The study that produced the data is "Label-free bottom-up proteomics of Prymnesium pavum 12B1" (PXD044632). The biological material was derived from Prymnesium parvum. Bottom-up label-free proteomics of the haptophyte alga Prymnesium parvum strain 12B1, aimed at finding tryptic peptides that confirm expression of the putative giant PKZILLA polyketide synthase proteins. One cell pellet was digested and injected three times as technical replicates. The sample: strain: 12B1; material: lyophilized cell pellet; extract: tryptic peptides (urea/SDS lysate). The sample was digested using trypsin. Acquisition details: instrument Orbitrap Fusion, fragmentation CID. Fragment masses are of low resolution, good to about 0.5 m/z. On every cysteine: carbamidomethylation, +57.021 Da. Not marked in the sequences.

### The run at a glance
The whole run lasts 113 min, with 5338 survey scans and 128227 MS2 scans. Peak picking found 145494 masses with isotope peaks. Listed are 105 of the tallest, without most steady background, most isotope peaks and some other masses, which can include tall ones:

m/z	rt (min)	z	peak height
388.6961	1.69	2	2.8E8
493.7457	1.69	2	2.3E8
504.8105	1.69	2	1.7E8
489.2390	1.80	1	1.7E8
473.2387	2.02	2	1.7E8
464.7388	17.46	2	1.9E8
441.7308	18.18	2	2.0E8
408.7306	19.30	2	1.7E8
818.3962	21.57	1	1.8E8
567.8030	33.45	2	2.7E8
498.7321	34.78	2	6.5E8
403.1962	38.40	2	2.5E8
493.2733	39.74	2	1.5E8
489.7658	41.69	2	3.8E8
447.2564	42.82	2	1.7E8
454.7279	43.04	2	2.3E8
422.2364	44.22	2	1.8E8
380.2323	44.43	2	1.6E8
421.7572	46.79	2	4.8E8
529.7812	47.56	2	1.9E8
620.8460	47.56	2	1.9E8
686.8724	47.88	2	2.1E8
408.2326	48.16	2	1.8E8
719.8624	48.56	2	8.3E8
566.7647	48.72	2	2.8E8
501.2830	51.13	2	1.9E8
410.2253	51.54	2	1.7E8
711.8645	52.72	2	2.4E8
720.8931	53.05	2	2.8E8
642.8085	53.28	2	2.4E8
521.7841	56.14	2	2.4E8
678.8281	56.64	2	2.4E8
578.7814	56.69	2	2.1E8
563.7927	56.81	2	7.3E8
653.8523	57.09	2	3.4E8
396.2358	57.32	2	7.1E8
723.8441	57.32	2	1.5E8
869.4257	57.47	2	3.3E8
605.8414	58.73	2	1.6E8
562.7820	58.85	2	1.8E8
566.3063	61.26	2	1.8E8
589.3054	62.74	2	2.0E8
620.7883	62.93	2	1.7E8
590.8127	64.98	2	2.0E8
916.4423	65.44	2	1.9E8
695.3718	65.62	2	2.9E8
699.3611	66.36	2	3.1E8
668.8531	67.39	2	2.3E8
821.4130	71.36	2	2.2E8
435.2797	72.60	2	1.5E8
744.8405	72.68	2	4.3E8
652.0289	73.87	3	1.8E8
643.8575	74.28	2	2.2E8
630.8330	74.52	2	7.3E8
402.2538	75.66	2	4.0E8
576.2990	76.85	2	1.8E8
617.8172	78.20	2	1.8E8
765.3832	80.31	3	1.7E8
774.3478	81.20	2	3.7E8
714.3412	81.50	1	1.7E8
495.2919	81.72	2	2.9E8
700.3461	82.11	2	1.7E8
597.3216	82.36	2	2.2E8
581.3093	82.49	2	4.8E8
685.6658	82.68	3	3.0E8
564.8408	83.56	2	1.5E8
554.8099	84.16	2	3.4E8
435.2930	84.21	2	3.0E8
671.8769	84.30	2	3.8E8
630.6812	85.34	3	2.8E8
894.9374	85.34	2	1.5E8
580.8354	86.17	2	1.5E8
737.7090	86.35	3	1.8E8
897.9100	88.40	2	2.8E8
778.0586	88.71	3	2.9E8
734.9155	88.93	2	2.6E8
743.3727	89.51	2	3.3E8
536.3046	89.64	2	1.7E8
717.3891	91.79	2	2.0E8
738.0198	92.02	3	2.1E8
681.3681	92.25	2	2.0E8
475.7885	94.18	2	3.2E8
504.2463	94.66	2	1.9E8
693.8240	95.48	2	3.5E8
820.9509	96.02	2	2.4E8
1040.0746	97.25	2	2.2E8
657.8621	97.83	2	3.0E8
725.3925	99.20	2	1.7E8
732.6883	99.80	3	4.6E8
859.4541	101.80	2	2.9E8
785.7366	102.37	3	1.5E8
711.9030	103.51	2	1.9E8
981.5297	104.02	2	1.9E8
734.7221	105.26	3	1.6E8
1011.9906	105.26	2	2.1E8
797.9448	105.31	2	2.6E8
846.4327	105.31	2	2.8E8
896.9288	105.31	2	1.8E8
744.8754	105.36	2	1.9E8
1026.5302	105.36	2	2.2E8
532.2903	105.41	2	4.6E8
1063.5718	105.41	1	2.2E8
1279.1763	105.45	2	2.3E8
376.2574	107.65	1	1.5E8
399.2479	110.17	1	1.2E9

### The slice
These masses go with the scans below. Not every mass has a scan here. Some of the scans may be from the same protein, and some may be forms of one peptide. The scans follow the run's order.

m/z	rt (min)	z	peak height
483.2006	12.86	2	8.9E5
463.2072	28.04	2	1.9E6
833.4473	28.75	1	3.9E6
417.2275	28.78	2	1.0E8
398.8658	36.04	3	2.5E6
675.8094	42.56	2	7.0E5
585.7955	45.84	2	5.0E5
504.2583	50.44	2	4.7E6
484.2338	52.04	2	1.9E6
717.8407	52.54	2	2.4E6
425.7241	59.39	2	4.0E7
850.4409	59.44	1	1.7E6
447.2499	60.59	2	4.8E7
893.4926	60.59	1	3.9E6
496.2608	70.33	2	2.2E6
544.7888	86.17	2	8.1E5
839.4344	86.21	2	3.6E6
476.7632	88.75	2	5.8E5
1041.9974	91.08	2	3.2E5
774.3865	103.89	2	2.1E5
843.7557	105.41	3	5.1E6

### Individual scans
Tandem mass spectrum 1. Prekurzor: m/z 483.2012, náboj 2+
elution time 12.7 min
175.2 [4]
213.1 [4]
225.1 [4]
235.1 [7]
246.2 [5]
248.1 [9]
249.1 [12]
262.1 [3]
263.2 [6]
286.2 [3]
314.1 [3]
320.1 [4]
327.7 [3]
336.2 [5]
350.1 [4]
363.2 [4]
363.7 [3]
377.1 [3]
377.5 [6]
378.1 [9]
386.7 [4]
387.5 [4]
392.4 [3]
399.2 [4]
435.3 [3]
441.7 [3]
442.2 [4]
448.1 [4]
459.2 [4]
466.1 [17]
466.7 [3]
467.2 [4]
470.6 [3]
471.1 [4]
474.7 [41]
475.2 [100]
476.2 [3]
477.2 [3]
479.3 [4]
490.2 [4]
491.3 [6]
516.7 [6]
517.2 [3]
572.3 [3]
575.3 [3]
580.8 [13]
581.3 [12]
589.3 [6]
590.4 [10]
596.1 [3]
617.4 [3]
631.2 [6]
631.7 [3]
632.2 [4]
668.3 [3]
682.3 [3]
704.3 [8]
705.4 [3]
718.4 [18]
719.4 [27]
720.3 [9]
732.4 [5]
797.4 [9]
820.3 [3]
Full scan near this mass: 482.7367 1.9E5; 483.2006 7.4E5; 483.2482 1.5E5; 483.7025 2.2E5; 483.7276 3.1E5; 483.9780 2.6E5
Top candidate: unknown

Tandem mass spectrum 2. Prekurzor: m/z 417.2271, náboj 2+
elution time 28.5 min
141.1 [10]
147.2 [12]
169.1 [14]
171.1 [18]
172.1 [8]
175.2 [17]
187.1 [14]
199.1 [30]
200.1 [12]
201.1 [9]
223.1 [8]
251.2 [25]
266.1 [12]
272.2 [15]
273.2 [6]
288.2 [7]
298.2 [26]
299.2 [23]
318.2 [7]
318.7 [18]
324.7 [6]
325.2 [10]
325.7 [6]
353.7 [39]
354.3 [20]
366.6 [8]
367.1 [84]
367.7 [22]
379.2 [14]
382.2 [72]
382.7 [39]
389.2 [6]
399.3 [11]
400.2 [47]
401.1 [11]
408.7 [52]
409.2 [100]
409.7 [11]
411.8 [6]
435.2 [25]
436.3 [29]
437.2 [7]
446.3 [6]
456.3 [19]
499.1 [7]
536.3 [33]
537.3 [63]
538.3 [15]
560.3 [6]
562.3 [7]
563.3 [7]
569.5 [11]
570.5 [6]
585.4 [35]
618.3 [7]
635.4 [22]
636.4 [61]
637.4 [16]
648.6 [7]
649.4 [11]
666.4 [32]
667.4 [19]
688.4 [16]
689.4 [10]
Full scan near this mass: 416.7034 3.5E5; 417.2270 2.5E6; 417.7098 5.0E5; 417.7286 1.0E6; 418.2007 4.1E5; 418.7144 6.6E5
Top candidate: TPVTYPR 99%
Protein: Uncharacterized protein (AB1Y20_023636, A0AB34JEX7)
Annotated peaks: 175.2 = y1, 272.2 = y2, 435.2 = y3, 536.3 = y4, 635.4 = y5, 318.2 = y5^2, 199.1 = b2, 298.2 = b3, 399.3 = b4, 562.3 = b5, 618.3 = y5-NH3, 171.1 = a2

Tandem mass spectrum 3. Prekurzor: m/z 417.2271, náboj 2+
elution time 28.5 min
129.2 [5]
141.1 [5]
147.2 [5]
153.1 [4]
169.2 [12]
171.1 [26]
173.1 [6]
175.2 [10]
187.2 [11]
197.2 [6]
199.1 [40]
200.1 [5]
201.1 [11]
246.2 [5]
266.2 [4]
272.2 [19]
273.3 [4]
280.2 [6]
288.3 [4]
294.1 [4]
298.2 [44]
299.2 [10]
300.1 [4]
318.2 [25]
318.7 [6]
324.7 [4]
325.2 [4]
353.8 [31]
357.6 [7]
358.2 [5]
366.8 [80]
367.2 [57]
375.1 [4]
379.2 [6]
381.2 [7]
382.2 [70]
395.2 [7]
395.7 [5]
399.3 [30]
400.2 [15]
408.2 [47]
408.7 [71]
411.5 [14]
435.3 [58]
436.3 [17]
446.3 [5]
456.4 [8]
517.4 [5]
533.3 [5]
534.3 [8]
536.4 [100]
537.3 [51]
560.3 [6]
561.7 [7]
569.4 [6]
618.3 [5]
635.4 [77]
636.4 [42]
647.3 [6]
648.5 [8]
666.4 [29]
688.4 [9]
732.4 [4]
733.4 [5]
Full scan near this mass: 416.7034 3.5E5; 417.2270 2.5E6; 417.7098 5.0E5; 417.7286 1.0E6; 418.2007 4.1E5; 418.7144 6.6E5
The same precursor as scan 2 and at about the same time. Recurring here: that scan's b3, b4, y1, y2, y3, y4, y5 and y5^2.
Top candidate: TPVTYPR 99%
Protein: Uncharacterized protein (AB1Y20_023636, A0AB34JEX7)
Annotated peaks: 175.2 = y1, 272.2 = y2, 435.3 = y3, 536.4 = y4, 635.4 = y5, 318.2 = y5^2, 732.4 = y6, 366.8 = y6^2, 199.1 = b2, 298.2 = b3, 399.3 = b4, 280.2 = b3-H2O, 381.2 = b4-H2O, 171.1 = a2, 534.3 = a5, 408.7 = parent-H2O^2, 436.3 = y3 iso1, 636.4 = y5 iso1

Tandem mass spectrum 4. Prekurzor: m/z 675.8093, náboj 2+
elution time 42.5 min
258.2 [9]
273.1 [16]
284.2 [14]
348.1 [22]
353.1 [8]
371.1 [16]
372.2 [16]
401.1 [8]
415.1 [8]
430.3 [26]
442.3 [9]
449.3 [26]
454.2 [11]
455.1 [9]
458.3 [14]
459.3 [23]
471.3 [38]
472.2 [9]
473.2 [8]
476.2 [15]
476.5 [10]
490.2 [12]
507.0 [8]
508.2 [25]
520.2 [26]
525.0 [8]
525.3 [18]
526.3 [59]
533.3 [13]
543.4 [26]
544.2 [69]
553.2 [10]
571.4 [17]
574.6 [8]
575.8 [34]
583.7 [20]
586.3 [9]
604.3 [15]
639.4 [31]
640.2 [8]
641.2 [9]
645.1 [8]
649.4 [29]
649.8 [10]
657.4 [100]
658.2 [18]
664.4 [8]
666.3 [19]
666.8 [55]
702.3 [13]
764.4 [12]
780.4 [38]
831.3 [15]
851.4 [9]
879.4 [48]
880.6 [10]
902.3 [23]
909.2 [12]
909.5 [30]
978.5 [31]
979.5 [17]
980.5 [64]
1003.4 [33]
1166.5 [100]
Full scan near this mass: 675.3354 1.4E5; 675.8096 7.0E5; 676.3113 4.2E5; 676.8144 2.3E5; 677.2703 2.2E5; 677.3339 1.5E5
Top candidate: AIGEAEMEATSNK 99%
Protein: Metaxin (AB1Y20_019322, A0AB34JU28)
Annotated peaks: 348.1 = y3, 449.3 = y4, 520.2 = y5, 649.4 = y6, 780.4 = y7, 909.5 = y8, 980.5 = y9, 1166.5 = y11, 583.7 = y11^2, 371.1 = b4, 442.3 = b5, 571.4 = b6, 702.3 = b7, 831.3 = b8, 902.3 = b9, 1003.4 = b10, 353.1 = b4-H2O, 553.2 = b6-H2O, 666.8 = parent-H2O^2

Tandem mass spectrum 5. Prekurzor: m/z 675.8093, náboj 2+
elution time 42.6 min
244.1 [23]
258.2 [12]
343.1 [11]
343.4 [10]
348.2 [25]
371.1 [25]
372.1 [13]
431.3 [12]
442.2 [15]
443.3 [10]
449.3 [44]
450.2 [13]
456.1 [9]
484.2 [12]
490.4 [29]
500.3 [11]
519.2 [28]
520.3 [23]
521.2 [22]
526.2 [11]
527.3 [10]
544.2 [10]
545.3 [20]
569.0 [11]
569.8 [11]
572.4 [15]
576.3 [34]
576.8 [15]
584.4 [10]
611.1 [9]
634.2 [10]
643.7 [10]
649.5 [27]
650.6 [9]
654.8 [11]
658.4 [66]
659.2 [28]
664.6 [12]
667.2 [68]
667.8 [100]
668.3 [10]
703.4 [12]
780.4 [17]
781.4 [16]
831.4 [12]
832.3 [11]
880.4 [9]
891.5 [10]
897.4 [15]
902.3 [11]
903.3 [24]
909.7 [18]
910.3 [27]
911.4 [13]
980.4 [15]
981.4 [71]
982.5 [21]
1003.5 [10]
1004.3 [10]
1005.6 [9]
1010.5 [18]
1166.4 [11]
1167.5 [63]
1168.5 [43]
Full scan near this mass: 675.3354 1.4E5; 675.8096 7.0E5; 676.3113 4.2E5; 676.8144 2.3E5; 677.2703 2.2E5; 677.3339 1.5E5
Same precursor as scan 4 and at about the same time. Shared peaks include scan 4's b9, b10, y3, y4, y6, y7, y9 and y11.
Top candidate: AIGEAEMEATSNK 99%
Protein: Metaxin (AB1Y20_019322, A0AB34JU28)
Annotated peaks: 348.2 = y3, 449.3 = y4, 649.5 = y6, 780.4 = y7, 980.4 = y9, 1166.4 = y11, 371.1 = b4, 442.2 = b5, 831.4 = b8, 902.3 = b9, 1003.5 = b10, 244.1 = y2-NH3, 431.3 = y4-H2O, 667.2 = parent-H2O^2, 667.8 = parent-NH3^2, 450.2 = y4 iso1, 650.6 = y6 iso1

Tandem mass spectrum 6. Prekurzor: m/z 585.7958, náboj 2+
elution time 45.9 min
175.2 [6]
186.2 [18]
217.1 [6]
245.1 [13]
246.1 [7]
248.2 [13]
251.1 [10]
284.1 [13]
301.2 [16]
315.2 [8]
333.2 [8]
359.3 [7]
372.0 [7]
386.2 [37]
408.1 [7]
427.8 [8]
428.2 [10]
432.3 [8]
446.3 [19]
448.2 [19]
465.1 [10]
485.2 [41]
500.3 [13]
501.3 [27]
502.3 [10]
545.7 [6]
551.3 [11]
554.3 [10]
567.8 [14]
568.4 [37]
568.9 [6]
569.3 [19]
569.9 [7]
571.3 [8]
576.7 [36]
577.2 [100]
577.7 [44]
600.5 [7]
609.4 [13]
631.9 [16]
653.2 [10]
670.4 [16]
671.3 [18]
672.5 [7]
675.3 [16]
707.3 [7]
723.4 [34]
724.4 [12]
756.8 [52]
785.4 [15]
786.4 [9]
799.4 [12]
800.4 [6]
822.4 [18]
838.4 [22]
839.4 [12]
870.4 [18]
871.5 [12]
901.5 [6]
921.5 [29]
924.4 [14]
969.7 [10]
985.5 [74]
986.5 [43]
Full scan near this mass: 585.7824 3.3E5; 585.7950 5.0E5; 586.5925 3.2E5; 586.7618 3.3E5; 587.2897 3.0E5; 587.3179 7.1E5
Top candidate: GKFDNYSLAR 99%
Protein: Uncharacterized protein (AB1Y20_017753, A0AB34JQB2)
Annotated peaks: 175.2 = y1, 359.3 = y3, 446.3 = y4, 609.4 = y5, 723.4 = y6, 838.4 = y7, 985.5 = y8, 186.2 = b2, 333.2 = b3, 448.2 = b4, 315.2 = b3-H2O, 707.3 = b6-H2O, 577.2 = parent-H2O^2, 577.7 = parent-NH3^2, 724.4 = y6 iso1, 839.4 = y7 iso1, 986.5 = y8 iso1

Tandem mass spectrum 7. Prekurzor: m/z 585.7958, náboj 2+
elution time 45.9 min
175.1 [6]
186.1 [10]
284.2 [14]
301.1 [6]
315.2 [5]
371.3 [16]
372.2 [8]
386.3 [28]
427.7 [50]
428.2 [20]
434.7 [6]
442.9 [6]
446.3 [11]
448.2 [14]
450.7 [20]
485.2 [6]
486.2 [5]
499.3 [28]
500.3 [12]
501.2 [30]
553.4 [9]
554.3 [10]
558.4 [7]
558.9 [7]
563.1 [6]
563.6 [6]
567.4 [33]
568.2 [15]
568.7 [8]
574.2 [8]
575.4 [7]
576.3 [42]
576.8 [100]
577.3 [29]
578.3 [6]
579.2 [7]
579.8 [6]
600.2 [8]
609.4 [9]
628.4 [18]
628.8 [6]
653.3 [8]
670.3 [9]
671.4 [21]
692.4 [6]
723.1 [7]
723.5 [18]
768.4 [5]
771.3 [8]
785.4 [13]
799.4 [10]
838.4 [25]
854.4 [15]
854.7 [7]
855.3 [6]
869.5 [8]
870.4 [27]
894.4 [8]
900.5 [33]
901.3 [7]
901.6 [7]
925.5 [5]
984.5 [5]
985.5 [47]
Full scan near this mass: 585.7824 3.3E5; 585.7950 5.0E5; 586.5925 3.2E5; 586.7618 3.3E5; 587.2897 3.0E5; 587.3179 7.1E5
Same precursor as scan 6 and at about the same time. The peaks in common include that scan's b2, b4, y1, y4, y5, y6, y7 and y8.
Top candidate: GKFDNYSLAR 99%
Protein: Uncharacterized protein (AB1Y20_017753, A0AB34JQB2)
Annotated peaks: 175.1 = y1, 446.3 = y4, 609.4 = y5, 723.5 = y6, 838.4 = y7, 985.5 = y8, 186.1 = b2, 448.2 = b4, 925.5 = b8, 428.2 = y4-H2O, 315.2 = b3-H2O, 576.8 = parent-H2O^2

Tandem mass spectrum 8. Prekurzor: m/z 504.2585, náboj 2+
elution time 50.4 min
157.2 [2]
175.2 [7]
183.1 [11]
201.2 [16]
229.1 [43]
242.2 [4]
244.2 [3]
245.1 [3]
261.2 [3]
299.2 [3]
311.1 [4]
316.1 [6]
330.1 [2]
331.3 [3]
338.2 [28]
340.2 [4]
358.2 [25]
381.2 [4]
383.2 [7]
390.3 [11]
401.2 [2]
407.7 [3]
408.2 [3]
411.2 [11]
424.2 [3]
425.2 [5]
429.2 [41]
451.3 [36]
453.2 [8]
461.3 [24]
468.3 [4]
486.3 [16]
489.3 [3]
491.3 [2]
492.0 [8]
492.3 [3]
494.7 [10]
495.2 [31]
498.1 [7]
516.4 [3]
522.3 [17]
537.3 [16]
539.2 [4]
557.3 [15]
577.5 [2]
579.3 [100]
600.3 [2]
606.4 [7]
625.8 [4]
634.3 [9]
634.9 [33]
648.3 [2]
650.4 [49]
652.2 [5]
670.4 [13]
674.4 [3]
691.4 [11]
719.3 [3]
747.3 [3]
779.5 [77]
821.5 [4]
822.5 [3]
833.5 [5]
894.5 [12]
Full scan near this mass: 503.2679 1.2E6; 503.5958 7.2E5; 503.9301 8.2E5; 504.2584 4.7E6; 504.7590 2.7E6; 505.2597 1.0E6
Top candidate: LDEAGALYR 99%
Protein: Uncharacterized protein (AB1Y20_016529, A0AB34IE14)
Annotated peaks: 175.2 = y1, 338.2 = y2, 451.3 = y3, 522.3 = y4, 579.3 = y5, 650.4 = y6, 779.5 = y7, 390.3 = y7^2, 894.5 = y8, 229.1 = b2, 358.2 = b3, 429.2 = b4, 486.3 = b5, 557.3 = b6, 670.4 = b7, 833.5 = b8, 157.2 = y1-H2O, 340.2 = b3-H2O, 411.2 = b4-H2O, 468.3 = b5-H2O, 539.2 = b6-H2O, 201.2 = a2, 330.1 = a3, 495.2 = parent-H2O^2

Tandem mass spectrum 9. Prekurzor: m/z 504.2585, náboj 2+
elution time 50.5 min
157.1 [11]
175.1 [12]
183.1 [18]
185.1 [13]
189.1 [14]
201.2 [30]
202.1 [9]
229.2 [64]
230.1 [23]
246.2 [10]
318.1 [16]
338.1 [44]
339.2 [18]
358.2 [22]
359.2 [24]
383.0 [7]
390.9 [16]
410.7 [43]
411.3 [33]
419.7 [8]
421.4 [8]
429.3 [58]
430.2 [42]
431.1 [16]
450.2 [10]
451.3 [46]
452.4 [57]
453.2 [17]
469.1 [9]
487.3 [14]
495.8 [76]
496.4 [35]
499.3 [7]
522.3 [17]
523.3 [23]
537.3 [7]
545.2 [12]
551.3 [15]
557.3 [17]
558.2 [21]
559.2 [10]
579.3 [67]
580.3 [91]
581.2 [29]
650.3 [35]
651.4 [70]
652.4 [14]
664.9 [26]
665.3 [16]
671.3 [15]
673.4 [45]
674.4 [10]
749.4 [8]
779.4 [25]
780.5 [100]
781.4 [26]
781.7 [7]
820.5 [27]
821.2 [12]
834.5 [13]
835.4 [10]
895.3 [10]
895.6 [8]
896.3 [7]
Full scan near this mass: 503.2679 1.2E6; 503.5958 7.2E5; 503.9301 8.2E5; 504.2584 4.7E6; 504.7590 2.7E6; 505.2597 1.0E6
Same precursor as scan 8 and at about the same time. Shared peaks include scan 8's b6, y1, y2, y3, y4, y5, y6 and y7.
Top candidate: LDEAGALYR 99%
Protein: Uncharacterized protein (AB1Y20_016529, A0AB34IE14)
Annotated peaks: 175.1 = y1, 338.1 = y2, 451.3 = y3, 522.3 = y4, 579.3 = y5, 650.3 = y6, 779.4 = y7, 229.2 = b2, 358.2 = b3, 429.3 = b4, 557.3 = b6, 157.1 = y1-H2O, 201.2 = a2

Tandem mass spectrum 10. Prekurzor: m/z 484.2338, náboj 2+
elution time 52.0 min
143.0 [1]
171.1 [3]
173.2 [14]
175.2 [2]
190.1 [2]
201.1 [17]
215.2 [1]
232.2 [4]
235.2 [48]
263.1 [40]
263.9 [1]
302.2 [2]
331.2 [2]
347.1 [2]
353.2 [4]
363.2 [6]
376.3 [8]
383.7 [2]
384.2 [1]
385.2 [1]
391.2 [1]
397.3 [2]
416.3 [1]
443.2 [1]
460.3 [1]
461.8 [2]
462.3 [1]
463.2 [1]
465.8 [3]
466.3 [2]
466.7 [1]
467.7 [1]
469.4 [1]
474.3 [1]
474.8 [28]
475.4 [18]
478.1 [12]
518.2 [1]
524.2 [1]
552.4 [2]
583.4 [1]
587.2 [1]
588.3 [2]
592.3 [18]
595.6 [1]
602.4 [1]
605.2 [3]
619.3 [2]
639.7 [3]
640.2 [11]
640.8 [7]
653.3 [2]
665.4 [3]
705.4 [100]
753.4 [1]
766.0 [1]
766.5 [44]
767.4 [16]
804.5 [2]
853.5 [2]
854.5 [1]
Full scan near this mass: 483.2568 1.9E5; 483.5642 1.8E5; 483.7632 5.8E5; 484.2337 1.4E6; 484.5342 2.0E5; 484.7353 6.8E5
Top candidate: YVLNDMGR 99%
Protein: Uncharacterized protein (AB1Y20_017753, A0AB34JQB2)
Annotated peaks: 232.2 = y2, 363.2 = y3, 478.1 = y4, 592.3 = y5, 705.4 = y6, 353.2 = y6^2, 804.5 = y7, 263.1 = b2, 376.3 = b3, 605.2 = b5, 235.2 = a2, 475.4 = parent-H2O^2

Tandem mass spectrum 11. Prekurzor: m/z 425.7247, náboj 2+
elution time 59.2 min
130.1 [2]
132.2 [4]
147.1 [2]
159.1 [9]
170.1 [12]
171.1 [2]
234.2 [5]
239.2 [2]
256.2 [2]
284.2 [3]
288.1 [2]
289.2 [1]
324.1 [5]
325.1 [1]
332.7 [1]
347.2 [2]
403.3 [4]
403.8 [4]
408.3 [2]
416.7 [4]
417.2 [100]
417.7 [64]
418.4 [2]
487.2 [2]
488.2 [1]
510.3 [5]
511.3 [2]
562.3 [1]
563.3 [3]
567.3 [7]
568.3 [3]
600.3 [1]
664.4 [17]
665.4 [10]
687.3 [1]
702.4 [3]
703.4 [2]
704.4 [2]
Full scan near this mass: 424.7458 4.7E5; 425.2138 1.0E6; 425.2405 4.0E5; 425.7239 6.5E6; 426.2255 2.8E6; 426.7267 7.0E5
Top candidate: WPGYISK 99%
Protein: Uncharacterized protein (AB1Y20_023636, A0AB34JEX7)
Annotated peaks: 147.1 = y1, 234.2 = y2, 347.2 = y3, 510.3 = y4, 567.3 = y5, 664.4 = y6, 284.2 = b2, 130.1 = y1-NH3, 487.2 = b4-NH3, 256.2 = a2, 416.7 = parent-H2O^2, 417.7 = parent-NH3^2, 511.3 = y4 iso1, 568.3 = y5 iso1

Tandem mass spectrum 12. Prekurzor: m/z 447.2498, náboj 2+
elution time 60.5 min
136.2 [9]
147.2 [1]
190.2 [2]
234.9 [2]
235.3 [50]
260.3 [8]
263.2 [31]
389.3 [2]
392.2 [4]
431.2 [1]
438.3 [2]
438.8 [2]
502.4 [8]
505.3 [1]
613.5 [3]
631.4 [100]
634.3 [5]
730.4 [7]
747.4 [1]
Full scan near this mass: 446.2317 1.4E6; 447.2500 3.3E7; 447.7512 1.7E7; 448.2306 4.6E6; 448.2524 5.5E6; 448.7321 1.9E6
Top candidate: YVELEIK 99%
Protein: Uncharacterized protein (AB1Y20_023636, A0AB34JEX7)
Annotated peaks: 147.2 = y1, 260.3 = y2, 389.3 = y3, 502.4 = y4, 631.4 = y5, 730.4 = y6, 263.2 = b2, 392.2 = b3, 505.3 = b4, 634.3 = b5, 747.4 = b6, 613.5 = y5-H2O, 235.3 = a2

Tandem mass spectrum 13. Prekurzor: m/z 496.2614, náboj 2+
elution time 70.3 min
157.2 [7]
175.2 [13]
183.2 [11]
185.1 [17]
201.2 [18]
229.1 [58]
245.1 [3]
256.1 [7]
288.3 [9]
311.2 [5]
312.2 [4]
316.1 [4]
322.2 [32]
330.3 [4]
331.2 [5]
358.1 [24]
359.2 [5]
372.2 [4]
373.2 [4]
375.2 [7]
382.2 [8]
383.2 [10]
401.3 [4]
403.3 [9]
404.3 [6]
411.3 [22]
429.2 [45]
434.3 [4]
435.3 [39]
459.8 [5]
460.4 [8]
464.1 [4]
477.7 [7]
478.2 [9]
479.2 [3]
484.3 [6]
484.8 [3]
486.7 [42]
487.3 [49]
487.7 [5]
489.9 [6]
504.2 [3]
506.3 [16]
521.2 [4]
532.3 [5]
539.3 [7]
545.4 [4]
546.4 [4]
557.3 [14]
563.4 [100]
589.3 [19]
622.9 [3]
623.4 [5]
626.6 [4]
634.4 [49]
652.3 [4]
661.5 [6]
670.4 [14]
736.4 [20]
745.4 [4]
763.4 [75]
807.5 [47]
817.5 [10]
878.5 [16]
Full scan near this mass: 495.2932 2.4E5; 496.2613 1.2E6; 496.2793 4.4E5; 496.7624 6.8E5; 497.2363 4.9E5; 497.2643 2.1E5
Top candidate: LDEAGALFR 99%
Protein: Uncharacterized protein (AB1Y20_016529, A0AB34IE14)
Annotated peaks: 175.2 = y1, 322.2 = y2, 435.3 = y3, 506.3 = y4, 563.4 = y5, 634.4 = y6, 763.4 = y7, 382.2 = y7^2, 878.5 = y8, 229.1 = b2, 358.1 = b3, 429.2 = b4, 557.3 = b6, 670.4 = b7, 817.5 = b8, 157.2 = y1-H2O, 545.4 = y5-H2O, 745.4 = y7-H2O, 411.3 = b4-H2O, 539.3 = b6-H2O, 652.3 = b7-H2O, 201.2 = a2, 330.3 = a3, 487.3 = parent-H2O^2, 359.2 = b3 iso1

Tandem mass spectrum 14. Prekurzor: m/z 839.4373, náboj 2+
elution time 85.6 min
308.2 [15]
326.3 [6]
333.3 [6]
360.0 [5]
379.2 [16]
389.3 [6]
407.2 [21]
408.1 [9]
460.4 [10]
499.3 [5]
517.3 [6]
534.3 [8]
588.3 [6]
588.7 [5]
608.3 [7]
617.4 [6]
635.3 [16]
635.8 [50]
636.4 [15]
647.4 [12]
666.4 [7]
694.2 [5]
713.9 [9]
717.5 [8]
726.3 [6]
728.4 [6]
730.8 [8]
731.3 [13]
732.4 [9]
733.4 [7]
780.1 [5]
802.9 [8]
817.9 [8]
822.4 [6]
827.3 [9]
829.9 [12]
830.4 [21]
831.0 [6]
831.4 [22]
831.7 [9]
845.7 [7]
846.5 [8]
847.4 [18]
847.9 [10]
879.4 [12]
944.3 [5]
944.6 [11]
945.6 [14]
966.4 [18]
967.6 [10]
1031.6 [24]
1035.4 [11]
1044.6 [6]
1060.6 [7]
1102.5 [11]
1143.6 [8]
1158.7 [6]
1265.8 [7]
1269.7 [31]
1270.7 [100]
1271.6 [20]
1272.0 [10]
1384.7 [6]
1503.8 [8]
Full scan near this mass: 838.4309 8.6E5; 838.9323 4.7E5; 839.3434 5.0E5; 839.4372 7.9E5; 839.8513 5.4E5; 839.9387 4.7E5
Top candidate: ILADYASLNEAQLTR 99%
Protein: SecA DEAD-like N-terminal domain-containing protein (AB1Y20_019155, A0AB34JQW5)
Annotated peaks: 389.3 = y3, 517.3 = y4, 588.3 = y5, 831.4 = y7, 944.6 = y8, 1031.6 = y9, 1102.5 = y10, 1265.8 = y11, 726.3 = y13^2, 647.4 = b6, 847.4 = b8, 1503.8 = b14, 499.3 = y4-H2O, 1143.6 = b11-H2O, 1384.7 = b13-H2O, 830.4 = parent-H2O^2

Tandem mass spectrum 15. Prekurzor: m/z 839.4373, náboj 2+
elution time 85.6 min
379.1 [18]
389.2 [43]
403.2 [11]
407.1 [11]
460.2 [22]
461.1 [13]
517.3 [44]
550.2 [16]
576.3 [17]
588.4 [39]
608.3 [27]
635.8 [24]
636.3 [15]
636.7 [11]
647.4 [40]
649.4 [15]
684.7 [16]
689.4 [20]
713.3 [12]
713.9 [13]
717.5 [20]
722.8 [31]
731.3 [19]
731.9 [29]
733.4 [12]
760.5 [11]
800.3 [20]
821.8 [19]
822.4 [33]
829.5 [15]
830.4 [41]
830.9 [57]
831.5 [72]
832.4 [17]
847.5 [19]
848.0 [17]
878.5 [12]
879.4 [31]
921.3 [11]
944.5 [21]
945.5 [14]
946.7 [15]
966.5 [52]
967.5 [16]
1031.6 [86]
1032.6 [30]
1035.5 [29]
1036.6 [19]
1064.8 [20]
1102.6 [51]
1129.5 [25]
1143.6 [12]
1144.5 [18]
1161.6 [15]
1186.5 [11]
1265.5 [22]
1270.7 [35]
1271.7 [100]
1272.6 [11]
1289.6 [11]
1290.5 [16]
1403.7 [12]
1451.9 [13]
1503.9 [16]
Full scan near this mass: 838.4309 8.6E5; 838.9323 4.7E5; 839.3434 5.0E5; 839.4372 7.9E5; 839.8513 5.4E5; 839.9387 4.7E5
Same precursor as scan 14 and at about the same time. The peaks in common include scan 14's b14, y3, y4, y5, y7, y9, y10 and y11.
Top candidate: ILADYASLNEAQLTR 99%
Protein: SecA DEAD-like N-terminal domain-containing protein (AB1Y20_019155, A0AB34JQW5)
Annotated peaks: 389.2 = y3, 517.3 = y4, 588.4 = y5, 831.5 = y7, 1031.6 = y9, 1102.6 = y10, 1265.5 = y11, 576.3 = b5, 647.4 = b6, 847.5 = b8, 1161.6 = b11, 1289.6 = b12, 1503.9 = b14, 829.5 = b8-H2O, 1143.6 = b11-H2O, 1144.5 = b11-NH3, 717.5 = y6 or y13-H2O^2, 944.5 = y8 or b9-NH3, 830.4 = parent-H2O^2, 832.4 = y7 iso1, 1032.6 = y9 iso1

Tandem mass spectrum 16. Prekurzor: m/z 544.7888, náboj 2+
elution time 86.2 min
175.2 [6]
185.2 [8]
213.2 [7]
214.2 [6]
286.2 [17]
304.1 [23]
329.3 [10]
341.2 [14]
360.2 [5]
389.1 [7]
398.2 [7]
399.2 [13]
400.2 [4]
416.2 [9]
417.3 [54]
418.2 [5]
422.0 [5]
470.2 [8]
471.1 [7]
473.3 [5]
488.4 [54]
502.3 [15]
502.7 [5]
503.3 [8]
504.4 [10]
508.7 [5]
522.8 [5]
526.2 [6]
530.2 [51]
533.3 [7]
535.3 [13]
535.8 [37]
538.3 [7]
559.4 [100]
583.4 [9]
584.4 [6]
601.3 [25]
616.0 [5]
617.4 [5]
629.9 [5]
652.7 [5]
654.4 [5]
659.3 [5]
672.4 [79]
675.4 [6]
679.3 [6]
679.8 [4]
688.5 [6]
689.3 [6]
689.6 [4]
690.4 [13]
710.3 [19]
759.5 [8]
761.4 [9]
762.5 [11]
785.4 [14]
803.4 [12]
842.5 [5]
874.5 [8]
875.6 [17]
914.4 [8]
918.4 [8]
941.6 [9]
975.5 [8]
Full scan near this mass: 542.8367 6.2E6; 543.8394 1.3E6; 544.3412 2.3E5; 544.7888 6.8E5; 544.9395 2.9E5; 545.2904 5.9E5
Top candidate: LGDMLAAIER 99%
Protein: Uncharacterized protein (AB1Y20_016529, A0AB34IE14)
Annotated peaks: 175.2 = y1, 304.1 = y2, 417.3 = y3, 488.4 = y4, 559.4 = y5, 672.4 = y6, 803.4 = y7, 918.4 = y8, 975.5 = y9, 286.2 = b3, 530.2 = b5, 601.3 = b6, 785.4 = b8, 914.4 = b9, 583.4 = b6-H2O, 502.3 = a5, 399.2 = b4-H2O or y3-H2O, 535.8 = parent-H2O^2, 418.2 = y3 iso1

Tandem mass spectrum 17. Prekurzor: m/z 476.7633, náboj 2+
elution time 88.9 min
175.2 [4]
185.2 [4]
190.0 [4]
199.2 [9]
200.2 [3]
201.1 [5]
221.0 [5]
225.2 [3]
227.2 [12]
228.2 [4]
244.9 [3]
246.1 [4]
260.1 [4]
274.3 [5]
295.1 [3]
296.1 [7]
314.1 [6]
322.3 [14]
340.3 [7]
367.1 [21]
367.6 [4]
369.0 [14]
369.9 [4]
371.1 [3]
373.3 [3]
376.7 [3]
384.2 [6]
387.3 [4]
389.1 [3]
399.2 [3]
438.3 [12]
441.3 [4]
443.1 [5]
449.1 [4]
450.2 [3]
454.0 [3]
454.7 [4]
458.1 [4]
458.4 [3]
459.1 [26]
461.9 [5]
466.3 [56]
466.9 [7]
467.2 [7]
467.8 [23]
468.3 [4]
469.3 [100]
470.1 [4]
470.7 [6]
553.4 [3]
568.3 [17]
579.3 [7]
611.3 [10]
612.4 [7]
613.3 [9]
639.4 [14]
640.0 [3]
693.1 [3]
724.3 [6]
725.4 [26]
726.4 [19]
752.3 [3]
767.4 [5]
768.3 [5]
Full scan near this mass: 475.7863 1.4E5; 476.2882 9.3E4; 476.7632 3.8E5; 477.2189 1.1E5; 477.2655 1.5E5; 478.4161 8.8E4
Top candidate: EAIAVFFR 95%
Protein: Uncharacterized protein (AB1Y20_017753, A0AB34JQB2)
Annotated peaks: 175.2 = y1, 322.3 = y2, 469.3 = y3, 568.3 = y4, 639.4 = y5, 201.1 = b2, 314.1 = b3, 296.1 = b3-H2O, 367.1 = b4-H2O, 466.3 = b5-H2O, 613.3 = b6-H2O, 467.8 = parent-H2O^2, 470.1 = y3 iso1

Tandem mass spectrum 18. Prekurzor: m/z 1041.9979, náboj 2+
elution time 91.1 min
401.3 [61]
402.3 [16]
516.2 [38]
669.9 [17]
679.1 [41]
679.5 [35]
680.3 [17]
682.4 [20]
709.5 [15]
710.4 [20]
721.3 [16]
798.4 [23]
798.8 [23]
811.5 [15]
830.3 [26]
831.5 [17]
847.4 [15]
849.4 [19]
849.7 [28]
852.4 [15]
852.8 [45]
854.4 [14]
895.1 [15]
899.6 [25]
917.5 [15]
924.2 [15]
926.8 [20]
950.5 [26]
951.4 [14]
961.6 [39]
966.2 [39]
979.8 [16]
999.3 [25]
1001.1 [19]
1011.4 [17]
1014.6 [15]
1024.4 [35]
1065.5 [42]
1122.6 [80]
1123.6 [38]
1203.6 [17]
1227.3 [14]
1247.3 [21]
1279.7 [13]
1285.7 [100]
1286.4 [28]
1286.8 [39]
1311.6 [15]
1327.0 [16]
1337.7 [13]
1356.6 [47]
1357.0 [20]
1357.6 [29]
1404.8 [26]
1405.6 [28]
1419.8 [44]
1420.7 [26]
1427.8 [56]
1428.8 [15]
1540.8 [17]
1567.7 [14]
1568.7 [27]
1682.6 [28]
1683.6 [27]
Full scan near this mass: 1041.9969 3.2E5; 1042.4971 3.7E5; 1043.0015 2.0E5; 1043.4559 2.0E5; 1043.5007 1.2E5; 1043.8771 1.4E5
Top candidate: LVNDTLAAYGDTGIYDPER 99%
Protein: SecA DEAD-like N-terminal domain-containing protein (AB1Y20_019155, A0AB34JQW5)
Annotated peaks: 401.3 = y3, 516.2 = y4, 679.5 = y5, 849.4 = y7, 950.5 = y8, 1065.5 = y9, 1122.6 = y10, 1285.7 = y11, 1356.6 = y12, 1427.8 = y13, 1540.8 = y14, 798.4 = b8, 961.6 = b9, 1404.8 = b14, 1567.7 = b15, 709.5 = b7-H2O, 710.4 = b7-NH3, 402.3 = y3 iso1, 680.3 = y5 iso1, 951.4 = y8 iso1, 1123.6 = y10 iso1, 1405.6 = b14 iso1, 1428.8 = y13 iso1

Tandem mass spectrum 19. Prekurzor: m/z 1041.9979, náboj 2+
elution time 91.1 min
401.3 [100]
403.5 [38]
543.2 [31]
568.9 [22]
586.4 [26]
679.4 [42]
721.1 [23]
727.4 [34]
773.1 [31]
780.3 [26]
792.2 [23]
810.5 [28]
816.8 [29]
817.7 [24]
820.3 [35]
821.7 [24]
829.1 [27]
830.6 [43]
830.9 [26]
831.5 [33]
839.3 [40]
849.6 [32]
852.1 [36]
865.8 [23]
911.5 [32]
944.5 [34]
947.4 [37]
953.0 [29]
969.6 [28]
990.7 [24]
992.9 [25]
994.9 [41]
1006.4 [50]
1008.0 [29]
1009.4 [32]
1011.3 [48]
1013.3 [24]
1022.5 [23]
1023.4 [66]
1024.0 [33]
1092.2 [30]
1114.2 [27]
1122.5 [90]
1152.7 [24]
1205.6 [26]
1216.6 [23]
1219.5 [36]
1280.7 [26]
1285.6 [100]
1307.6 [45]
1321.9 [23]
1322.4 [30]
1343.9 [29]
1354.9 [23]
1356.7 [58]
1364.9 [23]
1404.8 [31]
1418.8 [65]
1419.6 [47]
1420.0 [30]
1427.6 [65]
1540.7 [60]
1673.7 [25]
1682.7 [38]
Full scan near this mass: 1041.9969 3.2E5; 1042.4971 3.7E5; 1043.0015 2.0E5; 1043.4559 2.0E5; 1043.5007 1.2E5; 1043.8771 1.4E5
The same precursor as scan 18 and at about the same time. The peaks in common include that scan's y3, y5, y7, y10, y11, y12, y13 and y14.
Top candidate: LVNDTLAAYGDTGIYDPER 99%
Protein: SecA DEAD-like N-terminal domain-containing protein (AB1Y20_019155, A0AB34JQW5)
Annotated peaks: 401.3 = y3, 679.4 = y5, 792.2 = y6, 849.6 = y7, 1122.5 = y10, 1285.6 = y11, 1356.7 = y12, 1427.6 = y13, 1540.7 = y14, 821.7 = y15^2, 543.2 = b5, 727.4 = b7, 1404.8 = b14, 1682.7 = b16, 780.3 = b8-H2O, 1216.6 = b12-H2O

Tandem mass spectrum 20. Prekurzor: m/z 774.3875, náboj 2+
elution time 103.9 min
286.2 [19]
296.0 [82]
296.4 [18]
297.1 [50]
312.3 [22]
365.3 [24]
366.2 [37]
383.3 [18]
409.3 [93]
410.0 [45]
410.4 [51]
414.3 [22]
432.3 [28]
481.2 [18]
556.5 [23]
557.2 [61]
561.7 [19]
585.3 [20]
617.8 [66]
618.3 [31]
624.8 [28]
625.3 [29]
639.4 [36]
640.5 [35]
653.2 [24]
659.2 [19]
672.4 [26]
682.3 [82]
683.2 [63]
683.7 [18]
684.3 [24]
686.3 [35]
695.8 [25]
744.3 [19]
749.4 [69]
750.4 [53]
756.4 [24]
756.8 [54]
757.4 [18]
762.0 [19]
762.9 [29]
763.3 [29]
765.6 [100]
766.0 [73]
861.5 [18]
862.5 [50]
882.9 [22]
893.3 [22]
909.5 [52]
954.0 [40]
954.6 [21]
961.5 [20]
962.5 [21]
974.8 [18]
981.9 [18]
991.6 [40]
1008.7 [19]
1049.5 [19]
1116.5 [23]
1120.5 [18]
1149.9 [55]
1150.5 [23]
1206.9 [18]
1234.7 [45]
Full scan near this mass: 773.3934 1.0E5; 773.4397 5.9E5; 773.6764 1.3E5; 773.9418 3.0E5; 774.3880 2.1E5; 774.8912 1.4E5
Top candidate: WLQEELGM(ox)LDIGK 99%
Protein: Uncharacterized protein (AB1Y20_017753, A0AB34JQB2)
Annotated peaks: 432.3 = y4, 749.4 = y7, 862.5 = y8, 991.6 = y9, 1120.5 = y10, 624.8 = y11^2, 557.2 = b4, 686.3 = b5, 1116.5 = b9, 414.3 = y4-H2O, 765.6 = parent-H2O^2

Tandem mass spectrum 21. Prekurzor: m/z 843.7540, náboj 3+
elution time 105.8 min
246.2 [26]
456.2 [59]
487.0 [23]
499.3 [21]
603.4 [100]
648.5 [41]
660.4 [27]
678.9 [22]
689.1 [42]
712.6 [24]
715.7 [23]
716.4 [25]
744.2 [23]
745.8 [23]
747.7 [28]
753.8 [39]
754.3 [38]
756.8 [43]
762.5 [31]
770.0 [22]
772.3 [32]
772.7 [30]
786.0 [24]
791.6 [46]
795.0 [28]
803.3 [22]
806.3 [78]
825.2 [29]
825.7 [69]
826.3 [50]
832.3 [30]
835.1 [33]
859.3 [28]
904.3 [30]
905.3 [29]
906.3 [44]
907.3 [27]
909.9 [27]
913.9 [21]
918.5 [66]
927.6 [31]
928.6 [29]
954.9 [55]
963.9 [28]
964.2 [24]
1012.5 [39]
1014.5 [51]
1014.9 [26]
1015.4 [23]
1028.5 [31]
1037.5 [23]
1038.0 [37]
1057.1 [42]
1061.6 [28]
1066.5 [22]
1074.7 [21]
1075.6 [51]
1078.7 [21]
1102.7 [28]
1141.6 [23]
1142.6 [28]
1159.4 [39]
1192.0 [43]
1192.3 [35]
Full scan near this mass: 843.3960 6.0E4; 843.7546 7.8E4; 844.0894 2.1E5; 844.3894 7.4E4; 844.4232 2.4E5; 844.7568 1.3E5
Top candidate: AAMMGITGMVAHNAVGVDSLFPIVQ 99%
Protein: Uncharacterized protein (AB1Y20_023636, A0AB34JEX7)
Annotated peaks: 246.2 = y2, 456.2 = y4, 603.4 = y5, 716.4 = y6, 803.3 = y7, 918.5 = y8, 1074.7 = y10, 927.6 = y18^2, 678.9 = b14^2, 756.8 = b16^2, 806.3 = b17^2, 963.9 = b20^2, 1037.5 = b21^2, 1142.6 = b23^2, 1192.0 = b24^2

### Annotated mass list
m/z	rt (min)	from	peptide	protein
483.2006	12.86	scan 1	unassigned	-
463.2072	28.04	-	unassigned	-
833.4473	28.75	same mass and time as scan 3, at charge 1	TPVTYPR	Uncharacterized protein (A0AB34JEX7)
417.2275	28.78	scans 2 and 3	TPVTYPR	Uncharacterized protein (A0AB34JEX7)
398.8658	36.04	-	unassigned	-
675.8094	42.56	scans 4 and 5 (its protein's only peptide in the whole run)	AIGEAEMEATSNK	Metaxin (A0AB34JU28) (rests on one peptide)
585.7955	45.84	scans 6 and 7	GKFDNYSLAR	Uncharacterized protein (A0AB34JQB2)
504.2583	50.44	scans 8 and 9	LDEAGALYR	Uncharacterized protein (A0AB34IE14)
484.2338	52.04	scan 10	YVLNDMGR	Uncharacterized protein (A0AB34JQB2)
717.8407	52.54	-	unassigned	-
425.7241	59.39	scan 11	WPGYISK	Uncharacterized protein (A0AB34JEX7)
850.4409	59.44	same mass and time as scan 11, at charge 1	WPGYISK	Uncharacterized protein (A0AB34JEX7)
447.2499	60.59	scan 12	YVELEIK	Uncharacterized protein (A0AB34JEX7)
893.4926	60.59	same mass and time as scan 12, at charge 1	YVELEIK	Uncharacterized protein (A0AB34JEX7)
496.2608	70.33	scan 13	LDEAGALFR	Uncharacterized protein (A0AB34IE14)
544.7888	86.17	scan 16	LGDMLAAIER	Uncharacterized protein (A0AB34IE14)
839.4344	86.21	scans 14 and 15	ILADYASLNEAQLTR	SecA DEAD-like N-terminal domain-containing protein (A0AB34JQW5)
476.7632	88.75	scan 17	EAIAVFFR	Uncharacterized protein (A0AB34JQB2)
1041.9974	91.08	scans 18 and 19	LVNDTLAAYGDTGIYDPER	SecA DEAD-like N-terminal domain-containing protein (A0AB34JQW5)
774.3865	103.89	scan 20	WLQEELGM(ox)LDIGK	Uncharacterized protein (A0AB34JQB2)
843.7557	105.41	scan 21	AAMMGITGMVAHNAVGVDSLFPIVQ	Uncharacterized protein (A0AB34JEX7)

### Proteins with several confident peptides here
- Scans 2, 3, 11, 12 and 21: 4 peptides of Uncharacterized protein (AB1Y20_023636, A0AB34JEX7). These scans cover residues 50-56, 62-68, 89-95 and 173-197 of its 197 residues.
- Scans 6, 7, 10, 17 and 20: 4 peptides of Uncharacterized protein (AB1Y20_017753, A0AB34JQB2). These scans cover residues 213-225, 283-290, 320-329 and 403-410 of its 449 residues.
- Scans 8, 9, 13 and 16: 3 peptides of Uncharacterized protein (AB1Y20_016529, A0AB34IE14). These scans cover residues 628-637, 867-875 and 909-917 of its 1348 residues.
- Scans 14, 15, 18 and 19: 2 peptides of SecA DEAD-like N-terminal domain-containing protein (AB1Y20_019155, A0AB34JQW5). These scans cover residues 328-342 and 524-542 of its 1209 residues.